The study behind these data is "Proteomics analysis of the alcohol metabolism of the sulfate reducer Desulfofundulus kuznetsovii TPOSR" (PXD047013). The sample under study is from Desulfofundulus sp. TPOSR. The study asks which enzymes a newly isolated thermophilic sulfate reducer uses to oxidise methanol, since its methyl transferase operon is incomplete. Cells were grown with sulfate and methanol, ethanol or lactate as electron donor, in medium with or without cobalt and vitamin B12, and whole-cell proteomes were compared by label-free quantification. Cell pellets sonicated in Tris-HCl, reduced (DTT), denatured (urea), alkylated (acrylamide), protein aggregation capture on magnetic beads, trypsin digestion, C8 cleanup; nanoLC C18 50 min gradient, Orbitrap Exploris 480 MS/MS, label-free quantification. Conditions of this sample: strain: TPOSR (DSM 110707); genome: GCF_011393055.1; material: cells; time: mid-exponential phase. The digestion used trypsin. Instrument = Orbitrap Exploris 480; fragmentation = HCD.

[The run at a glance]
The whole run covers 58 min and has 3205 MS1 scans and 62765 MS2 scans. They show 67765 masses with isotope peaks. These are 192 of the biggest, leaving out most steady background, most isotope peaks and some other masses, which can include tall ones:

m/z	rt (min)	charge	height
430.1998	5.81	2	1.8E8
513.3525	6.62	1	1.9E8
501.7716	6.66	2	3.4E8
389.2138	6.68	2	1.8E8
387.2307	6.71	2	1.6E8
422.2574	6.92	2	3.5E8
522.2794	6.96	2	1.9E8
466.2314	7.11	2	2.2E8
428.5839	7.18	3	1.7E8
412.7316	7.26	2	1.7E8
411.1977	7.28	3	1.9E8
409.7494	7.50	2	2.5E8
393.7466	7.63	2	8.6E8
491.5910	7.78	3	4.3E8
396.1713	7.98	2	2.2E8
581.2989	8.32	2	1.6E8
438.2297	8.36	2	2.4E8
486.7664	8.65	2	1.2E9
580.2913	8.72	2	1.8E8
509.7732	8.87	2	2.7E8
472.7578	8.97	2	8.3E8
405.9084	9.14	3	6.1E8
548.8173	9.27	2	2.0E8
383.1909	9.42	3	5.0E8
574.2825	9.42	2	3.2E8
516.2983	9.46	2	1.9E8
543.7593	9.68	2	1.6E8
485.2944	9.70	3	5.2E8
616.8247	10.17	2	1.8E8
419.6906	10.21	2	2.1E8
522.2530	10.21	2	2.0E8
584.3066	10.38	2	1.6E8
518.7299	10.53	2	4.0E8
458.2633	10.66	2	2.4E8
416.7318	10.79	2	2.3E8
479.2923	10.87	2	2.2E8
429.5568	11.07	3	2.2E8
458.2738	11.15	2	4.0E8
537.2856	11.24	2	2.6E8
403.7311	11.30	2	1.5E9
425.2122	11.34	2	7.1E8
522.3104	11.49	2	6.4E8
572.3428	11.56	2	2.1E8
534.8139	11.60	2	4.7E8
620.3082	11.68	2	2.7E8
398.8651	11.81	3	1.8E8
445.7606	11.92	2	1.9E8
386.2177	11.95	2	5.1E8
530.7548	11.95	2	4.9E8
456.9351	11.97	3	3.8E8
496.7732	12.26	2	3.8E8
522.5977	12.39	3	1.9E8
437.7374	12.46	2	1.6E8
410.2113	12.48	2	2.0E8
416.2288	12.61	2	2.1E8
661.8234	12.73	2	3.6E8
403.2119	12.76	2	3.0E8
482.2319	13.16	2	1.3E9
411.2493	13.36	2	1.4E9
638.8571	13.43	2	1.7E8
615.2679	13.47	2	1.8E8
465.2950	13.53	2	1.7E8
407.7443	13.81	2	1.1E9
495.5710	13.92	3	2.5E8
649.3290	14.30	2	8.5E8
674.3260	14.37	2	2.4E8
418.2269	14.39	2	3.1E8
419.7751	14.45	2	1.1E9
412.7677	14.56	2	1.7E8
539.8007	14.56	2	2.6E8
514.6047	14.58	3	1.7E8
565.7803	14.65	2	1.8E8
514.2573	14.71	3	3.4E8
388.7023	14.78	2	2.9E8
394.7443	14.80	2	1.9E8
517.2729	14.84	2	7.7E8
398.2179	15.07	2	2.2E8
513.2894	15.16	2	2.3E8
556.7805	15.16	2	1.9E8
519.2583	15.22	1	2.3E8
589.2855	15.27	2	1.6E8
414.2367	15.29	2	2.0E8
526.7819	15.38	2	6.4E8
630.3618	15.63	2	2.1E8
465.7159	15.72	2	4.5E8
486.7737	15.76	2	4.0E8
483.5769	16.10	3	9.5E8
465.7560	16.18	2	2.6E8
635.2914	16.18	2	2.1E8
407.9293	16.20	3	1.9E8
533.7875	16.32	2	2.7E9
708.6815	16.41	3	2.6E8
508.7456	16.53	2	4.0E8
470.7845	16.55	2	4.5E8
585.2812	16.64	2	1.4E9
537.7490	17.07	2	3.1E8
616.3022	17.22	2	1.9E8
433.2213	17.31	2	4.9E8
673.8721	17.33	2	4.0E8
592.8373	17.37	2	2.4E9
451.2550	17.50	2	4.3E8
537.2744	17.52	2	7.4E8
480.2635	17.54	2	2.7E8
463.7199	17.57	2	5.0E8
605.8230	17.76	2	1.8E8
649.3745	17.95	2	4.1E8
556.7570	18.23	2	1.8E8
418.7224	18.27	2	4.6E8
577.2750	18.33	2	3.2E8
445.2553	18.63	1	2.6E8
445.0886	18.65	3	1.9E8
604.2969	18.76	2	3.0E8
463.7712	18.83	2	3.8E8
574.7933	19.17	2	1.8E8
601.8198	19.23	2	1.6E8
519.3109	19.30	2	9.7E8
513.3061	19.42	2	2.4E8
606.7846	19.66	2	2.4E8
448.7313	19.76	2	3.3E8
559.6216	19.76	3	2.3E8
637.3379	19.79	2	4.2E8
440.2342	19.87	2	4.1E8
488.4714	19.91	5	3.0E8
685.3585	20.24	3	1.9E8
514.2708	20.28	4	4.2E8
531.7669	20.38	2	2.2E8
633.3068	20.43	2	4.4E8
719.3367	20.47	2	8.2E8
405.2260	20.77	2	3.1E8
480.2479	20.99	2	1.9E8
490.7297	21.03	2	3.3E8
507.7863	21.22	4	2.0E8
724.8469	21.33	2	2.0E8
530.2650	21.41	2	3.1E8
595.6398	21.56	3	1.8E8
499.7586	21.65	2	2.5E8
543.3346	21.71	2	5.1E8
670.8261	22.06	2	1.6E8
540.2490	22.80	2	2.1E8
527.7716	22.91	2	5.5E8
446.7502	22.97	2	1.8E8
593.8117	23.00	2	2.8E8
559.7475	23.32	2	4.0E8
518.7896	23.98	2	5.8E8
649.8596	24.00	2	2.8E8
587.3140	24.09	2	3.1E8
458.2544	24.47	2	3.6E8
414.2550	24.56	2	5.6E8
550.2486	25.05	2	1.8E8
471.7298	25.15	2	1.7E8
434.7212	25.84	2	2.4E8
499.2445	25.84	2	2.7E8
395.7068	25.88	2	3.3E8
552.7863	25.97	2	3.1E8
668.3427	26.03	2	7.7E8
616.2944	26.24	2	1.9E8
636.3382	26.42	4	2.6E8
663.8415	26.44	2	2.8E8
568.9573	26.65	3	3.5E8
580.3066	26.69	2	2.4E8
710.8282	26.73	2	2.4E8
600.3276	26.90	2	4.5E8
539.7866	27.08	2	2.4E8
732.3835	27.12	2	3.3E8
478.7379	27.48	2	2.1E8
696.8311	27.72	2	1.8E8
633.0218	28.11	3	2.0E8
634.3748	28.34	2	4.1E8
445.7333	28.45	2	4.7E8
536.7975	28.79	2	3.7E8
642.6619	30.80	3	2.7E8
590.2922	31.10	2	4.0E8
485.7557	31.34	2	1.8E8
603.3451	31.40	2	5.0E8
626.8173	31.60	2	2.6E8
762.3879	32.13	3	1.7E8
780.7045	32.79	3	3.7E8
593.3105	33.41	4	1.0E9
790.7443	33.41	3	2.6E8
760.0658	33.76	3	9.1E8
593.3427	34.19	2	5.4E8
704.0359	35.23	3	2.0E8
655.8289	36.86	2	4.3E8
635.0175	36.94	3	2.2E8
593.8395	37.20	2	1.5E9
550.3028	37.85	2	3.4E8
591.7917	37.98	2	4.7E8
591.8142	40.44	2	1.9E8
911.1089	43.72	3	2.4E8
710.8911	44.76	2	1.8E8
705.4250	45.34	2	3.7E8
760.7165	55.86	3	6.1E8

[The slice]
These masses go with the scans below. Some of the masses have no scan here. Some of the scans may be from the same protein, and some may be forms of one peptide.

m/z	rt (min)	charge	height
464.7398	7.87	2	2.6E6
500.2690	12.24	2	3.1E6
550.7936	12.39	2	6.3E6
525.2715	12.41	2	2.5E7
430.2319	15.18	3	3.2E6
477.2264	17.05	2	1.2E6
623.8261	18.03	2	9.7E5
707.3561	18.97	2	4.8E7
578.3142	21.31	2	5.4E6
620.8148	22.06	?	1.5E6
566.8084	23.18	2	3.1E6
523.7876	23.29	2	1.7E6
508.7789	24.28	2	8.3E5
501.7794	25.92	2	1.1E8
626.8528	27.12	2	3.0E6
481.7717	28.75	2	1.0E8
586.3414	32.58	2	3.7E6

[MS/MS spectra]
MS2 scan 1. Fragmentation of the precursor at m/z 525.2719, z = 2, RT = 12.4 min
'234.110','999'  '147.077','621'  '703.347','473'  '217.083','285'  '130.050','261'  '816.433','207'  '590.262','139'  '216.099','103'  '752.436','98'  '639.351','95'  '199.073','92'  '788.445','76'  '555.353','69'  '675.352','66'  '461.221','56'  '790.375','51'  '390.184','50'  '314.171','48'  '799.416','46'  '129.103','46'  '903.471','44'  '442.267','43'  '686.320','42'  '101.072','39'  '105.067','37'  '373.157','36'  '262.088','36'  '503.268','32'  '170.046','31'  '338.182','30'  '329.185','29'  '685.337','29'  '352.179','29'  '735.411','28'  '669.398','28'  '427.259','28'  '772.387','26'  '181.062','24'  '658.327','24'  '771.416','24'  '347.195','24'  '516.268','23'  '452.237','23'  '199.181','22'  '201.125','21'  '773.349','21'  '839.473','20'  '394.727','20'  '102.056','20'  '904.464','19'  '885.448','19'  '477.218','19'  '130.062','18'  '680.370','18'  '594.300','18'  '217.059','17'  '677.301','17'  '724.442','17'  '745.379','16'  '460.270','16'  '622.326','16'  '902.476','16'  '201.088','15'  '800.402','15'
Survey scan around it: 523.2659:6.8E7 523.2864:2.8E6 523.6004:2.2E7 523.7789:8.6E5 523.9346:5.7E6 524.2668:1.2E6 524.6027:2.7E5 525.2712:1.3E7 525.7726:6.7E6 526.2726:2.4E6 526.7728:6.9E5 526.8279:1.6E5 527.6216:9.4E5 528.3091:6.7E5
Explained peaks:
  147.077 y1
  234.110 y2
  347.195 y3
  788.445 y7
  394.727 y7^2
  262.088 b2
  390.184 b3
  461.221 b4
  590.262 b5
  703.347 b6
  352.179 b6^2
  816.433 b7
  903.471 b8
  452.237 b8^2
  130.050 y1-NH3
  216.099 y2-H2O
  217.083 y2-NH3
  329.185 y3-H2O
  442.267 y4-H2O
  373.157 b3-NH3
  639.351 b6-CH4SO
  685.337 b6-H2O
  686.320 b6-NH3
  752.436 b7-CH4SO
  799.416 b7-NH3
  885.448 b8-H2O
  675.352 a6
  516.268 precursor-H2O^2
  201.088 internal AE
  201.125 internal IS
  314.171 internal AEL
  427.259 internal AELI
  101.072 immonium Q
  102.056 immonium E
Hits: {"M(ox)NKAELISQ": "99%"}
From: DNA-binding protein HU-beta (SAMN02745219_01013, A0A1M6DV52, Desulfofundulus thermosubterraneus)

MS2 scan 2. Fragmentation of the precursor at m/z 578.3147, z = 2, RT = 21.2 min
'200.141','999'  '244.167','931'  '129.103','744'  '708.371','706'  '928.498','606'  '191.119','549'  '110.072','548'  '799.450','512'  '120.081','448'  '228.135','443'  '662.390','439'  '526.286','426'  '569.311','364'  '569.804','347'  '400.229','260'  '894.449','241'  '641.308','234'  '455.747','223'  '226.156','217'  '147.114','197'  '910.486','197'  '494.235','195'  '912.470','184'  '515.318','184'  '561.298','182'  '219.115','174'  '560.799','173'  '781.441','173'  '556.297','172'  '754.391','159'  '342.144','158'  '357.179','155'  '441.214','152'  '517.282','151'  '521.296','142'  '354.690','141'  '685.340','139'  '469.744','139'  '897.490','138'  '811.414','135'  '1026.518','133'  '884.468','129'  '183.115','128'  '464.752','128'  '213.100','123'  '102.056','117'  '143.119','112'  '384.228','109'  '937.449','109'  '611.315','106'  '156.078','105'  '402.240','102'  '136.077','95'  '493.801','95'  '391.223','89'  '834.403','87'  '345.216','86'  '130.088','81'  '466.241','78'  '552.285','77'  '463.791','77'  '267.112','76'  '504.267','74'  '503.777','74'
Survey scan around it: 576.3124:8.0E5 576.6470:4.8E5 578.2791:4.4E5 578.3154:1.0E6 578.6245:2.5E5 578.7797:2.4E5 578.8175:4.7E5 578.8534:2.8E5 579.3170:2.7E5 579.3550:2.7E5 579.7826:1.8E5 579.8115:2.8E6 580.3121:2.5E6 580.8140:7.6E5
Explained peaks:
  147.114 y1
  244.167 y2
  345.216 y3
  402.240 y4
  515.318 y5
  662.390 y6
  799.450 y7
  400.229 y7^2
  928.498 y8
  464.752 y8^2
  521.296 y9^2
  228.135 b2
  357.179 b3
  494.235 b4
  641.308 b5
  754.391 b6
  811.414 b7
  912.470 b8
  129.103 y1-H2O
  130.088 y1-NH3
  226.156 y2-H2O
  384.228 y4-H2O
  781.441 y7-H2O
  391.223 y7-H2O^2
  910.486 y8-H2O
  455.747 y8-H2O^2
  894.449 b8-H2O
  200.141 a2
  466.241 a4
  884.468 a8
  569.311 precursor-H2O^2
  569.804 precursor-NH3^2
  267.112 internal EH
  102.056 immonium E
  110.072 immonium H
  120.081 immonium F
Hits: {"NLEHFLGTPK": "99%"}
From: Lon protease (lon, A0A1M6FKV4, Desulfofundulus thermosubterraneus)

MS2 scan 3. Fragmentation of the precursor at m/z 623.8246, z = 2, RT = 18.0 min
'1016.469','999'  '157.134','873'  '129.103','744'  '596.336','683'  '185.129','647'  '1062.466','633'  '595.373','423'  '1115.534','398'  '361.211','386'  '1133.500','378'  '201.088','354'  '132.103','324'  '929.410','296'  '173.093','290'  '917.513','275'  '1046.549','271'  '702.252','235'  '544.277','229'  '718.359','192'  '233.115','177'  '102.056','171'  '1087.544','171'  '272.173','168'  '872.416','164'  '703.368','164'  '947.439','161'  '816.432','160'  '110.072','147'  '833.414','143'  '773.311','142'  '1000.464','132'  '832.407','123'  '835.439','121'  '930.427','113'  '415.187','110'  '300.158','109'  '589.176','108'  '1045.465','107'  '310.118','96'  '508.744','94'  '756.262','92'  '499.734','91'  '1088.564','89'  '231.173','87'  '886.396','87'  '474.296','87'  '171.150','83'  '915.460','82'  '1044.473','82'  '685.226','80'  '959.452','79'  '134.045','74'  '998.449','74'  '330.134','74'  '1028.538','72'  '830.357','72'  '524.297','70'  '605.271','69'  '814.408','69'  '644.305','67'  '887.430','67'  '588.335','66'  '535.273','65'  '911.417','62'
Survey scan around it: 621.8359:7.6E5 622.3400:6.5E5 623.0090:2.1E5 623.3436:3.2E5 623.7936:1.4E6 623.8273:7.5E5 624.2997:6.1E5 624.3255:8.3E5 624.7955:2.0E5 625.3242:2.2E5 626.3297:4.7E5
Explained peaks:
  132.103 y1
  231.173 y2
  917.513 y9
  1046.549 y10
  201.088 b2
  330.134 b3
  644.305 b6
  872.416 b8
  959.452 b9
  1016.469 b10
  508.744 b10^2
  1115.534 b11
  1028.538 y10-H2O
  998.449 b10-H2O
  499.734 b10-H2O^2
  173.093 a2
  1087.544 a11
  102.056 immonium E
Hits: {"AEETGRVESGVL": "90%"}
From: Endonuclease, Uma2 family (Restriction endonuclease fold) (SAMN02745219_01716, A0A1M6GFH3, Desulfofundulus thermosubterraneus)

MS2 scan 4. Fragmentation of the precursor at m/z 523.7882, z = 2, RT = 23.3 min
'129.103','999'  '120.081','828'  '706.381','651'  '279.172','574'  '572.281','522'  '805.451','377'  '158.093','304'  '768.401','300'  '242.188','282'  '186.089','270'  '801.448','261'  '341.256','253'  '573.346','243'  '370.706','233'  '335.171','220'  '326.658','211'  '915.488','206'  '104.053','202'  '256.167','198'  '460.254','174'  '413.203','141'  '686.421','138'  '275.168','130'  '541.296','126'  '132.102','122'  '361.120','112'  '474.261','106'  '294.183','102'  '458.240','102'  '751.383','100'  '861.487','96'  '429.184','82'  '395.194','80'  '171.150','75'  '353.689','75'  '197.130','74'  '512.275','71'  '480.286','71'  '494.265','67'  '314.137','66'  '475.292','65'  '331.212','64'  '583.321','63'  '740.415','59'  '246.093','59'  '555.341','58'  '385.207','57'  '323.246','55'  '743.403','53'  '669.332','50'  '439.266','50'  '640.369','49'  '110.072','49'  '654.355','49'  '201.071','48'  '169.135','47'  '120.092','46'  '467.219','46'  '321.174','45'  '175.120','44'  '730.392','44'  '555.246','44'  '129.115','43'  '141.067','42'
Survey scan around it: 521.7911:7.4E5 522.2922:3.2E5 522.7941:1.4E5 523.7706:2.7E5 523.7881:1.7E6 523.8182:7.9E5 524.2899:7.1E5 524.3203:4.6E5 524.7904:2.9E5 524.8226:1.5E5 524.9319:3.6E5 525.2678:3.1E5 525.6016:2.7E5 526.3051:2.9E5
Explained peaks:
  132.102 y1
  279.172 y2
  475.292 y4
  861.487 y8
  186.089 b2
  458.240 b5
  572.281 b6
  669.332 b7
  335.171 b7^2
  768.401 b8
  915.488 y9-NH3
  326.658 b7-NH3^2
  751.383 b8-NH3
  158.093 a2
  439.266 internal KNPV
  120.081 immonium F
Hits: {"NAGSKNPVFL": "99%"}
From: Lon protease (lon, A0A1M6FKV4, Desulfofundulus thermosubterraneus)

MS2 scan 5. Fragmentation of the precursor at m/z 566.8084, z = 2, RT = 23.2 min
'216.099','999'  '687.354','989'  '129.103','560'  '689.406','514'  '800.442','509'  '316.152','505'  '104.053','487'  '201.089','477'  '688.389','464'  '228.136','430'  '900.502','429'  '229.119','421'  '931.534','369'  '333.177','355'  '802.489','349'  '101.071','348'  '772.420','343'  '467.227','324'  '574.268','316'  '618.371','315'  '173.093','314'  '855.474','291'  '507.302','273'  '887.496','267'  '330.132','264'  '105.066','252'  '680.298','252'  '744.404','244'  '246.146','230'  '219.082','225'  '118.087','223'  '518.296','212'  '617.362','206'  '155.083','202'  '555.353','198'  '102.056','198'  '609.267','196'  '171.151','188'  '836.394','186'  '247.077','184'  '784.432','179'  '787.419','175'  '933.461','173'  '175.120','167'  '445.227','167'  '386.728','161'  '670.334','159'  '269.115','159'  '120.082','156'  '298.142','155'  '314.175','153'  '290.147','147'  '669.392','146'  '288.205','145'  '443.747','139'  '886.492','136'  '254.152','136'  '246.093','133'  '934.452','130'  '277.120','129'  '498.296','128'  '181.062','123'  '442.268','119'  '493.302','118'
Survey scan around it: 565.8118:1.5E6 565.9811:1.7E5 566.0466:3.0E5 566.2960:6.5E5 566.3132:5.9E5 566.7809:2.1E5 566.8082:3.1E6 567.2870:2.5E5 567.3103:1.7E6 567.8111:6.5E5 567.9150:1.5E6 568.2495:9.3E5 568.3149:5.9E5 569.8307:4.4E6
Explained peaks:
  118.087 y1
  246.146 y2
  333.177 y3
  688.389 y6
  246.093 b2
  445.227 b4
  574.268 b5
  687.354 b6
  800.442 b7
  228.136 y2-H2O
  229.119 y2-NH3
  316.152 y3-NH3
  670.334 b6-NH3
  314.175 internal AEL
  442.268 internal KAEL
  101.071 immonium Q
  102.056 immonium E
  104.053 immonium M
Hits: {"MNKAELISQV": "99%"}
From: DNA-binding protein HU-beta (SAMN02745219_01013, A0A1M6DV52, Desulfofundulus thermosubterraneus)

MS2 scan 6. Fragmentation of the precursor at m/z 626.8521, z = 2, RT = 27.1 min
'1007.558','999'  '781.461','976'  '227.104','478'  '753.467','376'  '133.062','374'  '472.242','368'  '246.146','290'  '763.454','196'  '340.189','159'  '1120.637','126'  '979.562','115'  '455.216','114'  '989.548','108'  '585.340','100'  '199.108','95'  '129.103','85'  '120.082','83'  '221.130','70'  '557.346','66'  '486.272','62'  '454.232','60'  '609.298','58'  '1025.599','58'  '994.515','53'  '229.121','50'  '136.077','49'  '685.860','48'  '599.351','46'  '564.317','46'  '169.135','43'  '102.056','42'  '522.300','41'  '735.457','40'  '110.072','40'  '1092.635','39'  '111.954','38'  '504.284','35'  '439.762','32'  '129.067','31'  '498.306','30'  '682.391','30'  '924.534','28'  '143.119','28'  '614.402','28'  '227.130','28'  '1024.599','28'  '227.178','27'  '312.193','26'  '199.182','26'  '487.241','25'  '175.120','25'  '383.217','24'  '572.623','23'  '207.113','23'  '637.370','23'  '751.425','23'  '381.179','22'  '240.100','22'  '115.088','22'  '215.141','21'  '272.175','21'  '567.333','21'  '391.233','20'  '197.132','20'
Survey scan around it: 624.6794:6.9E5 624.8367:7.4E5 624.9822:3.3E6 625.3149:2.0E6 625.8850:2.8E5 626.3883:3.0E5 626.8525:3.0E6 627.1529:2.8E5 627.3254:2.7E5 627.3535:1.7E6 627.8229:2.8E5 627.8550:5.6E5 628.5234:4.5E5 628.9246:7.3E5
Explained peaks:
  133.062 y1
  246.146 y2
  472.242 y4
  486.272 b4
  585.340 b5
  682.391 b6
  781.461 b7
  391.233 b7^2
  439.762 b8^2
  1007.558 b9
  504.284 b9^2
  1120.637 b10
  229.121 y2-NH3
  454.232 y4-H2O
  455.216 y4-NH3
  567.333 b5-H2O
  763.454 b7-H2O
  989.548 b9-H2O
  102.056 a1
  557.346 a5
  753.467 a7
  979.562 a9
  169.135 internal VP-CO
  197.132 internal VP
  199.108 internal PE-CO
  227.104 internal PE
  340.189 internal PEI
Hits: {"ETVRVPVPEIN": "99%"}
From: MinD superfamily P-loop ATPase, contains an inserted ferredoxin domain (SAMN02745219_02245, A0A1M6I8J6, Desulfofundulus thermosubterraneus)

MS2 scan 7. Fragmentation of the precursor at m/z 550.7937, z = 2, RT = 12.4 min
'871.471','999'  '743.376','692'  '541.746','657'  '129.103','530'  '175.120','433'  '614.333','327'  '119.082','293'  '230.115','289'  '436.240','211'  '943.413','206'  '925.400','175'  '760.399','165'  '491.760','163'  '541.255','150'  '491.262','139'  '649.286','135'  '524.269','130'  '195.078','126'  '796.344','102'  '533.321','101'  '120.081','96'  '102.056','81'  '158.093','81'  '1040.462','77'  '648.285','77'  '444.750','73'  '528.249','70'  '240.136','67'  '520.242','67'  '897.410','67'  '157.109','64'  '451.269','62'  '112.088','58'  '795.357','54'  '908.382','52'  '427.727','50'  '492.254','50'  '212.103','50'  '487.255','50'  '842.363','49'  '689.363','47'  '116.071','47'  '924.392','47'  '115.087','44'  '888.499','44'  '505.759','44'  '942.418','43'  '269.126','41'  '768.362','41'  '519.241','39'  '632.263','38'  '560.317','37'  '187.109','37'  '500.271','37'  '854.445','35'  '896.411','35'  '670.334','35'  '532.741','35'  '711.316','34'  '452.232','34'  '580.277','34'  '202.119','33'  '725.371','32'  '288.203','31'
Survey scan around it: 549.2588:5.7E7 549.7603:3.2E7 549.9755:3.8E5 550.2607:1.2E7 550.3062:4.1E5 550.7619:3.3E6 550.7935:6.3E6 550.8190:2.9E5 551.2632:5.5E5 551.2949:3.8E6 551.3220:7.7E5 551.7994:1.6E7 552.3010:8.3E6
Explained peaks:
  175.120 y1
  288.203 y2
  451.269 y3
  614.333 y4
  743.376 y5
  871.471 y6
  436.240 y6^2
  500.271 y7^2
  230.115 b2
  487.255 b4
  157.109 y1-H2O
  158.093 y1-NH3
  725.371 y5-H2O
  854.445 y6-NH3
  427.727 y6-NH3^2
  491.262 y7-H2O^2
  491.760 y7-NH3^2
  212.103 b2-H2O
  202.119 a2
  102.056 immonium E
  112.088 immonium R-NH3
Hits: {"TQKEYYLR": "99%"}
From: Lon protease (lon, A0A1M6FKV4, Desulfofundulus thermosubterraneus)

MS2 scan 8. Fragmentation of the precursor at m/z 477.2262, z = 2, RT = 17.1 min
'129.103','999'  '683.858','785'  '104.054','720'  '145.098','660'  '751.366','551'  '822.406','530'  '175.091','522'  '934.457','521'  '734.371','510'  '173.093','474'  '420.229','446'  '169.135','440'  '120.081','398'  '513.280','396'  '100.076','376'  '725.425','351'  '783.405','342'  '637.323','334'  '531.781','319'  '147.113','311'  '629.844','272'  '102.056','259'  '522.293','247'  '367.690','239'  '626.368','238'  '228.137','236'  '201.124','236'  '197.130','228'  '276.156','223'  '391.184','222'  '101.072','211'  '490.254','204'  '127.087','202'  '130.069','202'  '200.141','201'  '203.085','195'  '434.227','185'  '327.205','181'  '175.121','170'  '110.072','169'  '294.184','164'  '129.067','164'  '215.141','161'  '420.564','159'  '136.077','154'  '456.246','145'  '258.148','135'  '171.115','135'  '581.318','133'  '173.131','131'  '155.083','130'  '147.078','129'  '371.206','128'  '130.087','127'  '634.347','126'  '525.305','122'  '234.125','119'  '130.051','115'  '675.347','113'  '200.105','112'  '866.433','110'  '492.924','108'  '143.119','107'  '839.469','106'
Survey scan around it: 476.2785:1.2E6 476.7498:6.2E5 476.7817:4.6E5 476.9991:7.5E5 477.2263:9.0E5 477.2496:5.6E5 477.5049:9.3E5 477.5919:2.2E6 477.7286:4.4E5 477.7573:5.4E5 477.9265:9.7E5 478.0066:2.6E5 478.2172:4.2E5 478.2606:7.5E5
Explained peaks:
  147.113 y1
  276.156 y2
  391.184 y3
  490.254 y4
  637.323 y5
  751.366 y6
  822.406 y7
  203.085 b2
  129.103 y1-H2O
  130.087 y1-NH3
  258.148 y2-H2O
  175.091 a2
  102.056 immonium E
  104.054 immonium M
  120.081 immonium F
Hits: {"MANFVDEK": "99%"}
From: Endonuclease, Uma2 family (Restriction endonuclease fold) (SAMN02745219_01716, A0A1M6GFH3, Desulfofundulus thermosubterraneus)

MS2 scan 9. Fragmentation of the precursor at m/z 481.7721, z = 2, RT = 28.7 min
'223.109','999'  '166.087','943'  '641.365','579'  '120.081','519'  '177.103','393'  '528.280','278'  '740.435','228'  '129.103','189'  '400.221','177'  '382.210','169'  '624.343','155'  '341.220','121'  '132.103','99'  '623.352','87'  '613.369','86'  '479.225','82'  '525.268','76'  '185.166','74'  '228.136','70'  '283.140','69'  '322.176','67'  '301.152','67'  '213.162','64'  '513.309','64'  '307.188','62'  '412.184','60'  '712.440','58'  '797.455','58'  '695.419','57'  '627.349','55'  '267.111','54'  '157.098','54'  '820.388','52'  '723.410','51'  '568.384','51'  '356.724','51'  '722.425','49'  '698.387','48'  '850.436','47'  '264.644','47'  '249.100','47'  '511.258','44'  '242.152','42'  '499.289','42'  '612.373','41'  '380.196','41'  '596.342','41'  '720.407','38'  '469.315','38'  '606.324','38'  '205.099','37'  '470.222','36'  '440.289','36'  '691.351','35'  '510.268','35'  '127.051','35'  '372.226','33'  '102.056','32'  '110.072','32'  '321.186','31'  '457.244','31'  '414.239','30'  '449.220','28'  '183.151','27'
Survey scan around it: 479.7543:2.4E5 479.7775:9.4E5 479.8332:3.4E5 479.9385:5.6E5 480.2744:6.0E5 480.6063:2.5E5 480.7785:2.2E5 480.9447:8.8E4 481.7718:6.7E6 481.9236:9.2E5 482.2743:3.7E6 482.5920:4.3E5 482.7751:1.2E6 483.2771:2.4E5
Explained peaks:
  166.087 y1
  223.109 y2
  322.176 y3
  301.152 b3
  400.221 b4
  528.280 b5
  264.644 b5^2
  641.365 b6
  321.186 b6^2
  740.435 b7
  797.455 b8
  205.099 y2-H2O
  283.140 b3-H2O
  382.210 b4-H2O
  510.268 b5-H2O
  511.258 b5-NH3
  623.352 b6-H2O
  624.343 b6-NH3
  722.425 b7-H2O
  723.410 b7-NH3
  372.226 a4
  613.369 a6
  712.440 a7
  129.103 internal VG-CO
  157.098 internal VG
  185.166 internal LV-CO
  213.162 internal LV
  228.136 internal VQ
  242.152 internal QL
  341.220 internal VQL
  440.289 internal VQLV
  469.315 internal KVQL
  120.081 immonium F
Hits: {"GDKVQLVGF": "99%"}
From: DNA-binding protein HU-beta (SAMN02745219_01013, A0A1M6DV52, Desulfofundulus thermosubterraneus)

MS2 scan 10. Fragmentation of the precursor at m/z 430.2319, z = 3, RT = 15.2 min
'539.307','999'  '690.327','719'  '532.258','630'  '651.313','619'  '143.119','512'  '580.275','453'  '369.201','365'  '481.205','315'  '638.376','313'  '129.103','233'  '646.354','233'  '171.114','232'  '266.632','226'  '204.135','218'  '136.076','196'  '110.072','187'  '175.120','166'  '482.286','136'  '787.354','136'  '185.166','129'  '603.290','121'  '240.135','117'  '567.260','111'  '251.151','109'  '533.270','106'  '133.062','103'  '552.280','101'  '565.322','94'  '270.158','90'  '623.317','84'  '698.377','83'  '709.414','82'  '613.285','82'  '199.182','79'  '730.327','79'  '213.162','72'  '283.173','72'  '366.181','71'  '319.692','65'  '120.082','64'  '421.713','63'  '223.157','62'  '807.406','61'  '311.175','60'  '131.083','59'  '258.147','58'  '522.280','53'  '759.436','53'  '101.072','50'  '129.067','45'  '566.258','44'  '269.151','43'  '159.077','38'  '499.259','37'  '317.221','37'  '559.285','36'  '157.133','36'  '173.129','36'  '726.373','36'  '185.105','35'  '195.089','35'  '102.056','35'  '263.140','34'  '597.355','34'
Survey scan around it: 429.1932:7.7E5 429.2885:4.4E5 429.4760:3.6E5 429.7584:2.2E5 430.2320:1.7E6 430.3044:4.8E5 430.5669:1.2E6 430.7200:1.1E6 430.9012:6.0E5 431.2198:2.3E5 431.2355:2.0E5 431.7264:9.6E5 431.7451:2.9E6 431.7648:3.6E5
Explained peaks:
  175.120 y1
  369.201 y3
  185.105 y3^2
  482.286 y4
  539.307 y5
  270.158 y5^2
  638.376 y6
  319.692 y6^2
  709.414 y7
  251.151 b2
  366.181 b3
  481.205 b4
  580.275 b5
  651.313 b6
  807.406 b8
  522.280 y5-NH3
  223.157 a2
  552.280 a5
  623.317 a6
  143.119 internal VA-CO
  171.114 internal VA
  195.089 internal GH
  110.072 immonium H
Hits: {"HLDDVAVGLGHR": "99%"}
From: Hut operon positive regulatory protein (SAMN02745219_02006, A0A1M6HG62, Desulfofundulus thermosubterraneus)

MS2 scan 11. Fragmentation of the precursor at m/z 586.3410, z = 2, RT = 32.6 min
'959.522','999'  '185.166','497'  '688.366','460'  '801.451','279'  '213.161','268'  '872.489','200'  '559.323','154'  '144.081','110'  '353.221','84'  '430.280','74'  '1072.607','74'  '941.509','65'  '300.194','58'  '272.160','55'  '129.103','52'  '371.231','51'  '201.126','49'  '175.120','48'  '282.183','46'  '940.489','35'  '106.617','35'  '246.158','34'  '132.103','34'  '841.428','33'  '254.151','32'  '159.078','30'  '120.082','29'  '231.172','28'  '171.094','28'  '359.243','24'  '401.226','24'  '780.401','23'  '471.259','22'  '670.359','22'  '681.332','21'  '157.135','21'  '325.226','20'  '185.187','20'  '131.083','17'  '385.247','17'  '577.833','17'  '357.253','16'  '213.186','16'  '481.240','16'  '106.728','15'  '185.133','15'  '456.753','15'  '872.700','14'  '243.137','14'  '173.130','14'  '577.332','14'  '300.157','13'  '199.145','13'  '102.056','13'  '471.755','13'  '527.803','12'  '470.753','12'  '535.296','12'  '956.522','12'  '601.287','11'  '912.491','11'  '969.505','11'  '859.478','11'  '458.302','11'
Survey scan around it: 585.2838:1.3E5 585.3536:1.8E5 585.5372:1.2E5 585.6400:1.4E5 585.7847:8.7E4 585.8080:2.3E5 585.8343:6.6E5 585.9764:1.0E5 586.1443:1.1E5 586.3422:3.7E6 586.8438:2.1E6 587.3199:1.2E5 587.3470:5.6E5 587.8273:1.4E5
Explained peaks:
  175.120 y1
  246.158 y2
  359.243 y3
  430.280 y4
  559.323 y5
  688.366 y6
  801.451 y7
  401.226 y7^2
  872.489 y8
  959.522 y9
  1072.607 y10
  213.161 b2
  300.194 b3
  371.231 b4
  670.359 y6-H2O
  941.509 y9-H2O
  471.259 y9-H2O^2
  471.755 y9-NH3^2
  527.803 y10-H2O^2
  282.183 b3-H2O
  353.221 b4-H2O
  185.166 a2
  577.332 precursor-H2O^2
  577.833 precursor-NH3^2
  131.083 internal SA-CO
  159.078 internal SA
  173.130 internal LS-CO
  201.126 internal LS
  243.137 internal IE
  254.151 internal LSA-H2O
  272.160 internal LSA
  385.247 internal LSAI
  102.056 immonium E
Hits: {"VLSAIEEALAR": "99%"}
From: DNA-binding protein HU-beta (SAMN02745219_01013, A0A1M6DV52, Desulfofundulus thermosubterraneus)

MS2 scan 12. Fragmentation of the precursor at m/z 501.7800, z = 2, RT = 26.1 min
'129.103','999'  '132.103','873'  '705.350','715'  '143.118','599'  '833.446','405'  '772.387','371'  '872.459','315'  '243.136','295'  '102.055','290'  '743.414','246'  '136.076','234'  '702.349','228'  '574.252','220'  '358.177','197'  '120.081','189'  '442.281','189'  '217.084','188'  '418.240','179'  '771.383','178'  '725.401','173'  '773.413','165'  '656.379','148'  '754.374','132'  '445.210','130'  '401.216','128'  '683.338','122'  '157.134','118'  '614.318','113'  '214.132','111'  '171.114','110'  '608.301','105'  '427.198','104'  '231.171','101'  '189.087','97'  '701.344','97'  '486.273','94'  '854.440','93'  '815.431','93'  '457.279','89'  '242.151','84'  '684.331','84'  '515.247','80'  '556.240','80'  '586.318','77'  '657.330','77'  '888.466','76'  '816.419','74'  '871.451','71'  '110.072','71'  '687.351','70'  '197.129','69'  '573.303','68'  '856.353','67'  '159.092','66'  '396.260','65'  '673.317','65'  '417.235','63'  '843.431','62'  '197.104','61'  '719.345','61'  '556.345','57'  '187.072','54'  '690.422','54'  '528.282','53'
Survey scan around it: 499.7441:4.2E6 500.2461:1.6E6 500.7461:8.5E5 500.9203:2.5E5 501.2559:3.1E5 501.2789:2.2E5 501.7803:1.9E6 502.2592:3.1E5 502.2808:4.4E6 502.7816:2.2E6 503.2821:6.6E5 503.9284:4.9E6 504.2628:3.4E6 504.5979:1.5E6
Explained peaks:
  132.103 y1
  231.171 y2
  187.072 b2
  515.247 b5
  614.318 b6
  701.344 b7
  772.387 b8
  871.451 b9
  683.338 b7-H2O
  684.331 b7-NH3
  754.374 b8-H2O
  854.440 b9-NH3
  586.318 a6
  102.055 immonium E
Hits: {"DAEKAVSAVL": "99%"}
From: DNA-binding protein HU-beta (SAMN02745219_01013, A0A1M6DV52, Desulfofundulus thermosubterraneus)

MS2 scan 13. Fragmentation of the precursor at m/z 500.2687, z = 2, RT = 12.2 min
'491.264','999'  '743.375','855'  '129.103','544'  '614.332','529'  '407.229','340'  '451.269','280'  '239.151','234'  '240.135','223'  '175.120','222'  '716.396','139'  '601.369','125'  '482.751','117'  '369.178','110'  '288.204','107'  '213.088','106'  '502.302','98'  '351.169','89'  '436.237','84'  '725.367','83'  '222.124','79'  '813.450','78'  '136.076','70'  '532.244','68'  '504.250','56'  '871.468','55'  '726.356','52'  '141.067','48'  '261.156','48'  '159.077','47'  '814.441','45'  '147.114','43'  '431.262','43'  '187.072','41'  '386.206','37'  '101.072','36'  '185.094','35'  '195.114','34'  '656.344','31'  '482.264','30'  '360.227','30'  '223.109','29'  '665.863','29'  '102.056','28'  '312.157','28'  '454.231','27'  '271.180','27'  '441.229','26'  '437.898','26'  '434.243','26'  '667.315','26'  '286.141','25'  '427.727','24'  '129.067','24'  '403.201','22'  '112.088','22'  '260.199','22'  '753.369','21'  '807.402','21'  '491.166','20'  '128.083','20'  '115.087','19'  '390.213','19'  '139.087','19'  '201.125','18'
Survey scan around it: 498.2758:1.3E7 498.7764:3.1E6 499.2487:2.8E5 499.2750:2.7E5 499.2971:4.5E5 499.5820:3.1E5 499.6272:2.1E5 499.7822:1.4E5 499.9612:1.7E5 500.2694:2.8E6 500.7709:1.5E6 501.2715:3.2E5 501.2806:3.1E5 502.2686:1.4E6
Compared with scan 7, this peptide measures about 101.05 Da lighter. Recurring here: scan 7's y1, y2, y3, y4, y5, y6 and y6^2. Moved by the same mass: that scan's b4 to 386.206 (b3 here).
Explained peaks:
  175.120 y1
  288.204 y2
  451.269 y3
  614.332 y4
  743.375 y5
  871.468 y6
  436.237 y6^2
  386.206 b3
  271.180 y2-NH3
  434.243 y3-NH3
  725.367 y5-H2O
  427.727 y6-NH3^2
  239.151 b2-H2O
  240.135 b2-NH3
  369.178 b3-NH3
  532.244 b4-NH3
  807.402 b6-H2O
  101.072 a1
  491.264 precursor-H2O^2
  102.056 immonium E
  112.088 immonium R-NH3
  136.076 immonium Y
Hits: {"QKEYYLR": "99%"}
From: Lon protease (lon, A0A1M6FKV4, Desulfofundulus thermosubterraneus)

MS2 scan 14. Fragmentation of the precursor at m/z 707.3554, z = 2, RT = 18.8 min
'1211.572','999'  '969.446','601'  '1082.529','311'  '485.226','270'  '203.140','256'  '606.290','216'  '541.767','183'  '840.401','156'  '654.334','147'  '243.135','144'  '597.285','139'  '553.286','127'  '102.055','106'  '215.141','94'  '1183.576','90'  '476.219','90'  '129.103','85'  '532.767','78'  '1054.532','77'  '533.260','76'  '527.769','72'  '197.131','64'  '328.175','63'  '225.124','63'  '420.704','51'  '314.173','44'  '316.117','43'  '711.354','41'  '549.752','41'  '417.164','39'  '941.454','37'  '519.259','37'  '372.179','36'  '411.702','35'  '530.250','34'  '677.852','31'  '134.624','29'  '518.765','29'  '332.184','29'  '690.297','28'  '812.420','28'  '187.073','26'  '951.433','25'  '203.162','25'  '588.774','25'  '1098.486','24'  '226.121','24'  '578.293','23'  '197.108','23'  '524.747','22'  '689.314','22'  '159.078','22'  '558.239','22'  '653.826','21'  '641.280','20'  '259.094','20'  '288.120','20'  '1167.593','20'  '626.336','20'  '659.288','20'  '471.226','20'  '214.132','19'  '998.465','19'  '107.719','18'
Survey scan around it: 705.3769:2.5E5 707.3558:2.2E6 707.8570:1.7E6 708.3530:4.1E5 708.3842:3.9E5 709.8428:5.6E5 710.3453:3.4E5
Explained peaks:
  203.140 y2
  332.184 y3
  214.132 b2
  328.175 b3
  553.286 b5
  654.334 b6
  711.354 b7
  840.401 b8
  420.704 b8^2
  969.446 b9
  485.226 b9^2
  1082.529 b10
  541.767 b10^2
  1211.572 b11
  606.290 b11^2
  314.173 y3-H2O
  411.702 b8-H2O^2
  951.433 b9-H2O
  476.219 b9-H2O^2
  532.767 b10-H2O^2
  533.260 b10-NH3^2
  597.285 b11-H2O^2
  653.826 b12-H2O^2
  626.336 a6
  941.454 a9
  1054.532 a10
  1183.576 a11
  159.078 internal TG
  187.073 internal GE
  215.141 internal EI-CO
  225.124 internal EI-H2O
  226.121 internal PQ
  243.135 internal EI
  259.094 internal EE
  288.120 internal TGE
  316.117 internal GEE
  372.179 internal EEI
  417.164 internal TGEE
  102.055 immonium E
Hits: {"GRNPQTGEEIEIA": "99%"}
From: DNA-binding protein HU-beta (SAMN02745219_01013, A0A1M6DV52, Desulfofundulus thermosubterraneus)

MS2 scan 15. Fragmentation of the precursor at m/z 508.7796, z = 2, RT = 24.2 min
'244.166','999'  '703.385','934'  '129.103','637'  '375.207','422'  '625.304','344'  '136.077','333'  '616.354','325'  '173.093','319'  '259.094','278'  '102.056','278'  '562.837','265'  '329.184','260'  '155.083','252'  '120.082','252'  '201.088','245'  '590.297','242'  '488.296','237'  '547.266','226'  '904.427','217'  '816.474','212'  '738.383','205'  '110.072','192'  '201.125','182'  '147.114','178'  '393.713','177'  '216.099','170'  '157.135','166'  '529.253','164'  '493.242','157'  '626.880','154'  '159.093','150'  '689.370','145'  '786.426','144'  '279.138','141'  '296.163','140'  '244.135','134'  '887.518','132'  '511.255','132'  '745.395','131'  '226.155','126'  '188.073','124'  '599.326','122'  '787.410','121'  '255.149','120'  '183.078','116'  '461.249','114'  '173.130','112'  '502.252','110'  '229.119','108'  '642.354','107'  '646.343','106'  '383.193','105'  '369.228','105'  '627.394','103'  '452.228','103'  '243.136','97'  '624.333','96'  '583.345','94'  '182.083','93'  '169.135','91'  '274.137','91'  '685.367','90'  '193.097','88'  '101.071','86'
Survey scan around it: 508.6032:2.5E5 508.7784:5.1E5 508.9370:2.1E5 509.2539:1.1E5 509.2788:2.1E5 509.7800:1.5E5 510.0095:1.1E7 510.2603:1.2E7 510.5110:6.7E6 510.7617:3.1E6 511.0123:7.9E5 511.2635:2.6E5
Explained peaks:
  147.114 y1
  244.166 y2
  375.207 y3
  488.296 y4
  616.354 y5
  703.385 y6
  816.474 y7
  887.518 y8
  201.088 b2
  529.253 b5
  642.354 b6
  129.103 y1-H2O
  226.155 y2-H2O
  599.326 y5-NH3
  685.367 y6-H2O
  183.078 b2-H2O
  296.163 b3-H2O
  383.193 b4-H2O
  511.255 b5-H2O
  624.333 b6-H2O
  102.056 a1
  173.093 a2
  173.130 internal LS-CO
  201.125 internal LS
  216.099 internal SQ
  329.184 internal LSQ
  101.071 immonium Q
Hits: {"EALSQIMPK": "99%"}
From: Hut operon positive regulatory protein (SAMN02745219_02006, A0A1M6HG62, Desulfofundulus thermosubterraneus)

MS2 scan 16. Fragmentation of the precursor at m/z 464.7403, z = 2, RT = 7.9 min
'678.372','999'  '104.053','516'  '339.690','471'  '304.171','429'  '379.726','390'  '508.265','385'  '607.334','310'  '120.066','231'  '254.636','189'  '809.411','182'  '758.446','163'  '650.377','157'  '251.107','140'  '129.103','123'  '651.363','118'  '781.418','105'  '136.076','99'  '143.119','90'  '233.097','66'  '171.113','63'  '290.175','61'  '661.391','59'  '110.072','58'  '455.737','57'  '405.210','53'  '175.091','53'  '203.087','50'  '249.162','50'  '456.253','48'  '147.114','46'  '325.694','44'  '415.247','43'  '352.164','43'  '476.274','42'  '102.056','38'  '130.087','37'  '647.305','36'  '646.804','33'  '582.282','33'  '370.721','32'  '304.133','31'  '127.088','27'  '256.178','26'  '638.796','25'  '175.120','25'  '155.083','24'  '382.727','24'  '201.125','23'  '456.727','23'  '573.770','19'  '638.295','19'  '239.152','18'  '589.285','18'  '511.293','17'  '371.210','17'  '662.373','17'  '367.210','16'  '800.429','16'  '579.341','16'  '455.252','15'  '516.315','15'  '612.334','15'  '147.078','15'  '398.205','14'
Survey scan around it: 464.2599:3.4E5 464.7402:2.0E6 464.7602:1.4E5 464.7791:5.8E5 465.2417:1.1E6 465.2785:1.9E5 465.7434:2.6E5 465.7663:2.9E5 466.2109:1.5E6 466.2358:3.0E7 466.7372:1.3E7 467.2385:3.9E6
Explained peaks:
  120.066 y1
  251.107 y2
  256.178 b2
  508.265 b4
  254.636 b4^2
  607.334 b5
  304.171 b5^2
  678.372 b6
  339.690 b6^2
  809.411 b7
  405.210 b7^2
  102.056 y1-H2O
  233.097 y2-H2O
  304.133 y3-H2O
  239.152 b2-NH3
  579.341 a5
  650.377 a6
  781.418 a7
  455.737 precursor-H2O^2
  143.119 internal VA-CO
  171.113 internal VA
  175.091 internal AM-CO
  203.087 internal AM
  352.164 internal HDV
  104.053 immonium M
  110.072 immonium H
Hits: {"VRHDVAMT": "95%"}
From: Lon protease (lon, A0A1M6FKV4, Desulfofundulus thermosubterraneus)

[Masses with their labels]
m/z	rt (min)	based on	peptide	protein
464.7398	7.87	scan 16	VRHDVAMT	lon
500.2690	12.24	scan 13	QKEYYLR	lon
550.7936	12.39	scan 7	TQKEYYLR	lon
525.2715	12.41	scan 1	M(ox)NKAELISQ	DNA-binding protein HU-beta (A0A1M6DV52)
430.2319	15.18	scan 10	HLDDVAVGLGHR	Hut operon positive regulatory protein (A0A1M6HG62)
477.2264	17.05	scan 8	MANFVDEK	Endonuclease, Uma2 family (Restriction endonuclease fold) (A0A1M6GFH3)
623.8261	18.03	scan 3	AEETGRVESGVL	Endonuclease, Uma2 family (Restriction endonuclease fold) (A0A1M6GFH3)
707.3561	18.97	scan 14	GRNPQTGEEIEIA	DNA-binding protein HU-beta (A0A1M6DV52)
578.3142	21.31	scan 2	NLEHFLGTPK	lon
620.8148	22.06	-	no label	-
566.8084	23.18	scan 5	MNKAELISQV	DNA-binding protein HU-beta (A0A1M6DV52)
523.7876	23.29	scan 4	NAGSKNPVFL	lon
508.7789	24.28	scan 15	EALSQIMPK	Hut operon positive regulatory protein (A0A1M6HG62)
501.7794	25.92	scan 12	DAEKAVSAVL	DNA-binding protein HU-beta (A0A1M6DV52)
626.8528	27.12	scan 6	ETVRVPVPEIN	MinD superfamily P-loop ATPase, contains an inserted ferredoxin domain (A0A1M6I8J6)
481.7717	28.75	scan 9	GDKVQLVGF	DNA-binding protein HU-beta (A0A1M6DV52)
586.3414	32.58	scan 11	VLSAIEEALAR	DNA-binding protein HU-beta (A0A1M6DV52)

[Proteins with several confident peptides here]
- Scans 1, 5, 9, 11, 12 and 14: 6 peptides of DNA-binding protein HU-beta (SAMN02745219_01013, A0A1M6DV52, Desulfofundulus thermosubterraneus). These scans cover residues 1-10, 20-47 and 60-72 of its 92 residues.
- Scans 2, 4, 7, 13 and 16: 5 peptides of Lon protease (lon, A0A1M6FKV4, Desulfofundulus thermosubterraneus). These scans cover residues 221-228, 409-418, 571-580 and 694-701 of its 811 residues.
- Scans 3 and 8: 2 peptides of Endonuclease, Uma2 family (Restriction endonuclease fold) (SAMN02745219_01716, A0A1M6GFH3, Desulfofundulus thermosubterraneus). These scans cover residues 58-65 and 166-177 of its 192 residues.
- Scans 10 and 15: 2 peptides of Hut operon positive regulatory protein (SAMN02745219_02006, A0A1M6HG62, Desulfofundulus thermosubterraneus). These scans cover residues 85-93 and 124-135 of its 139 residues.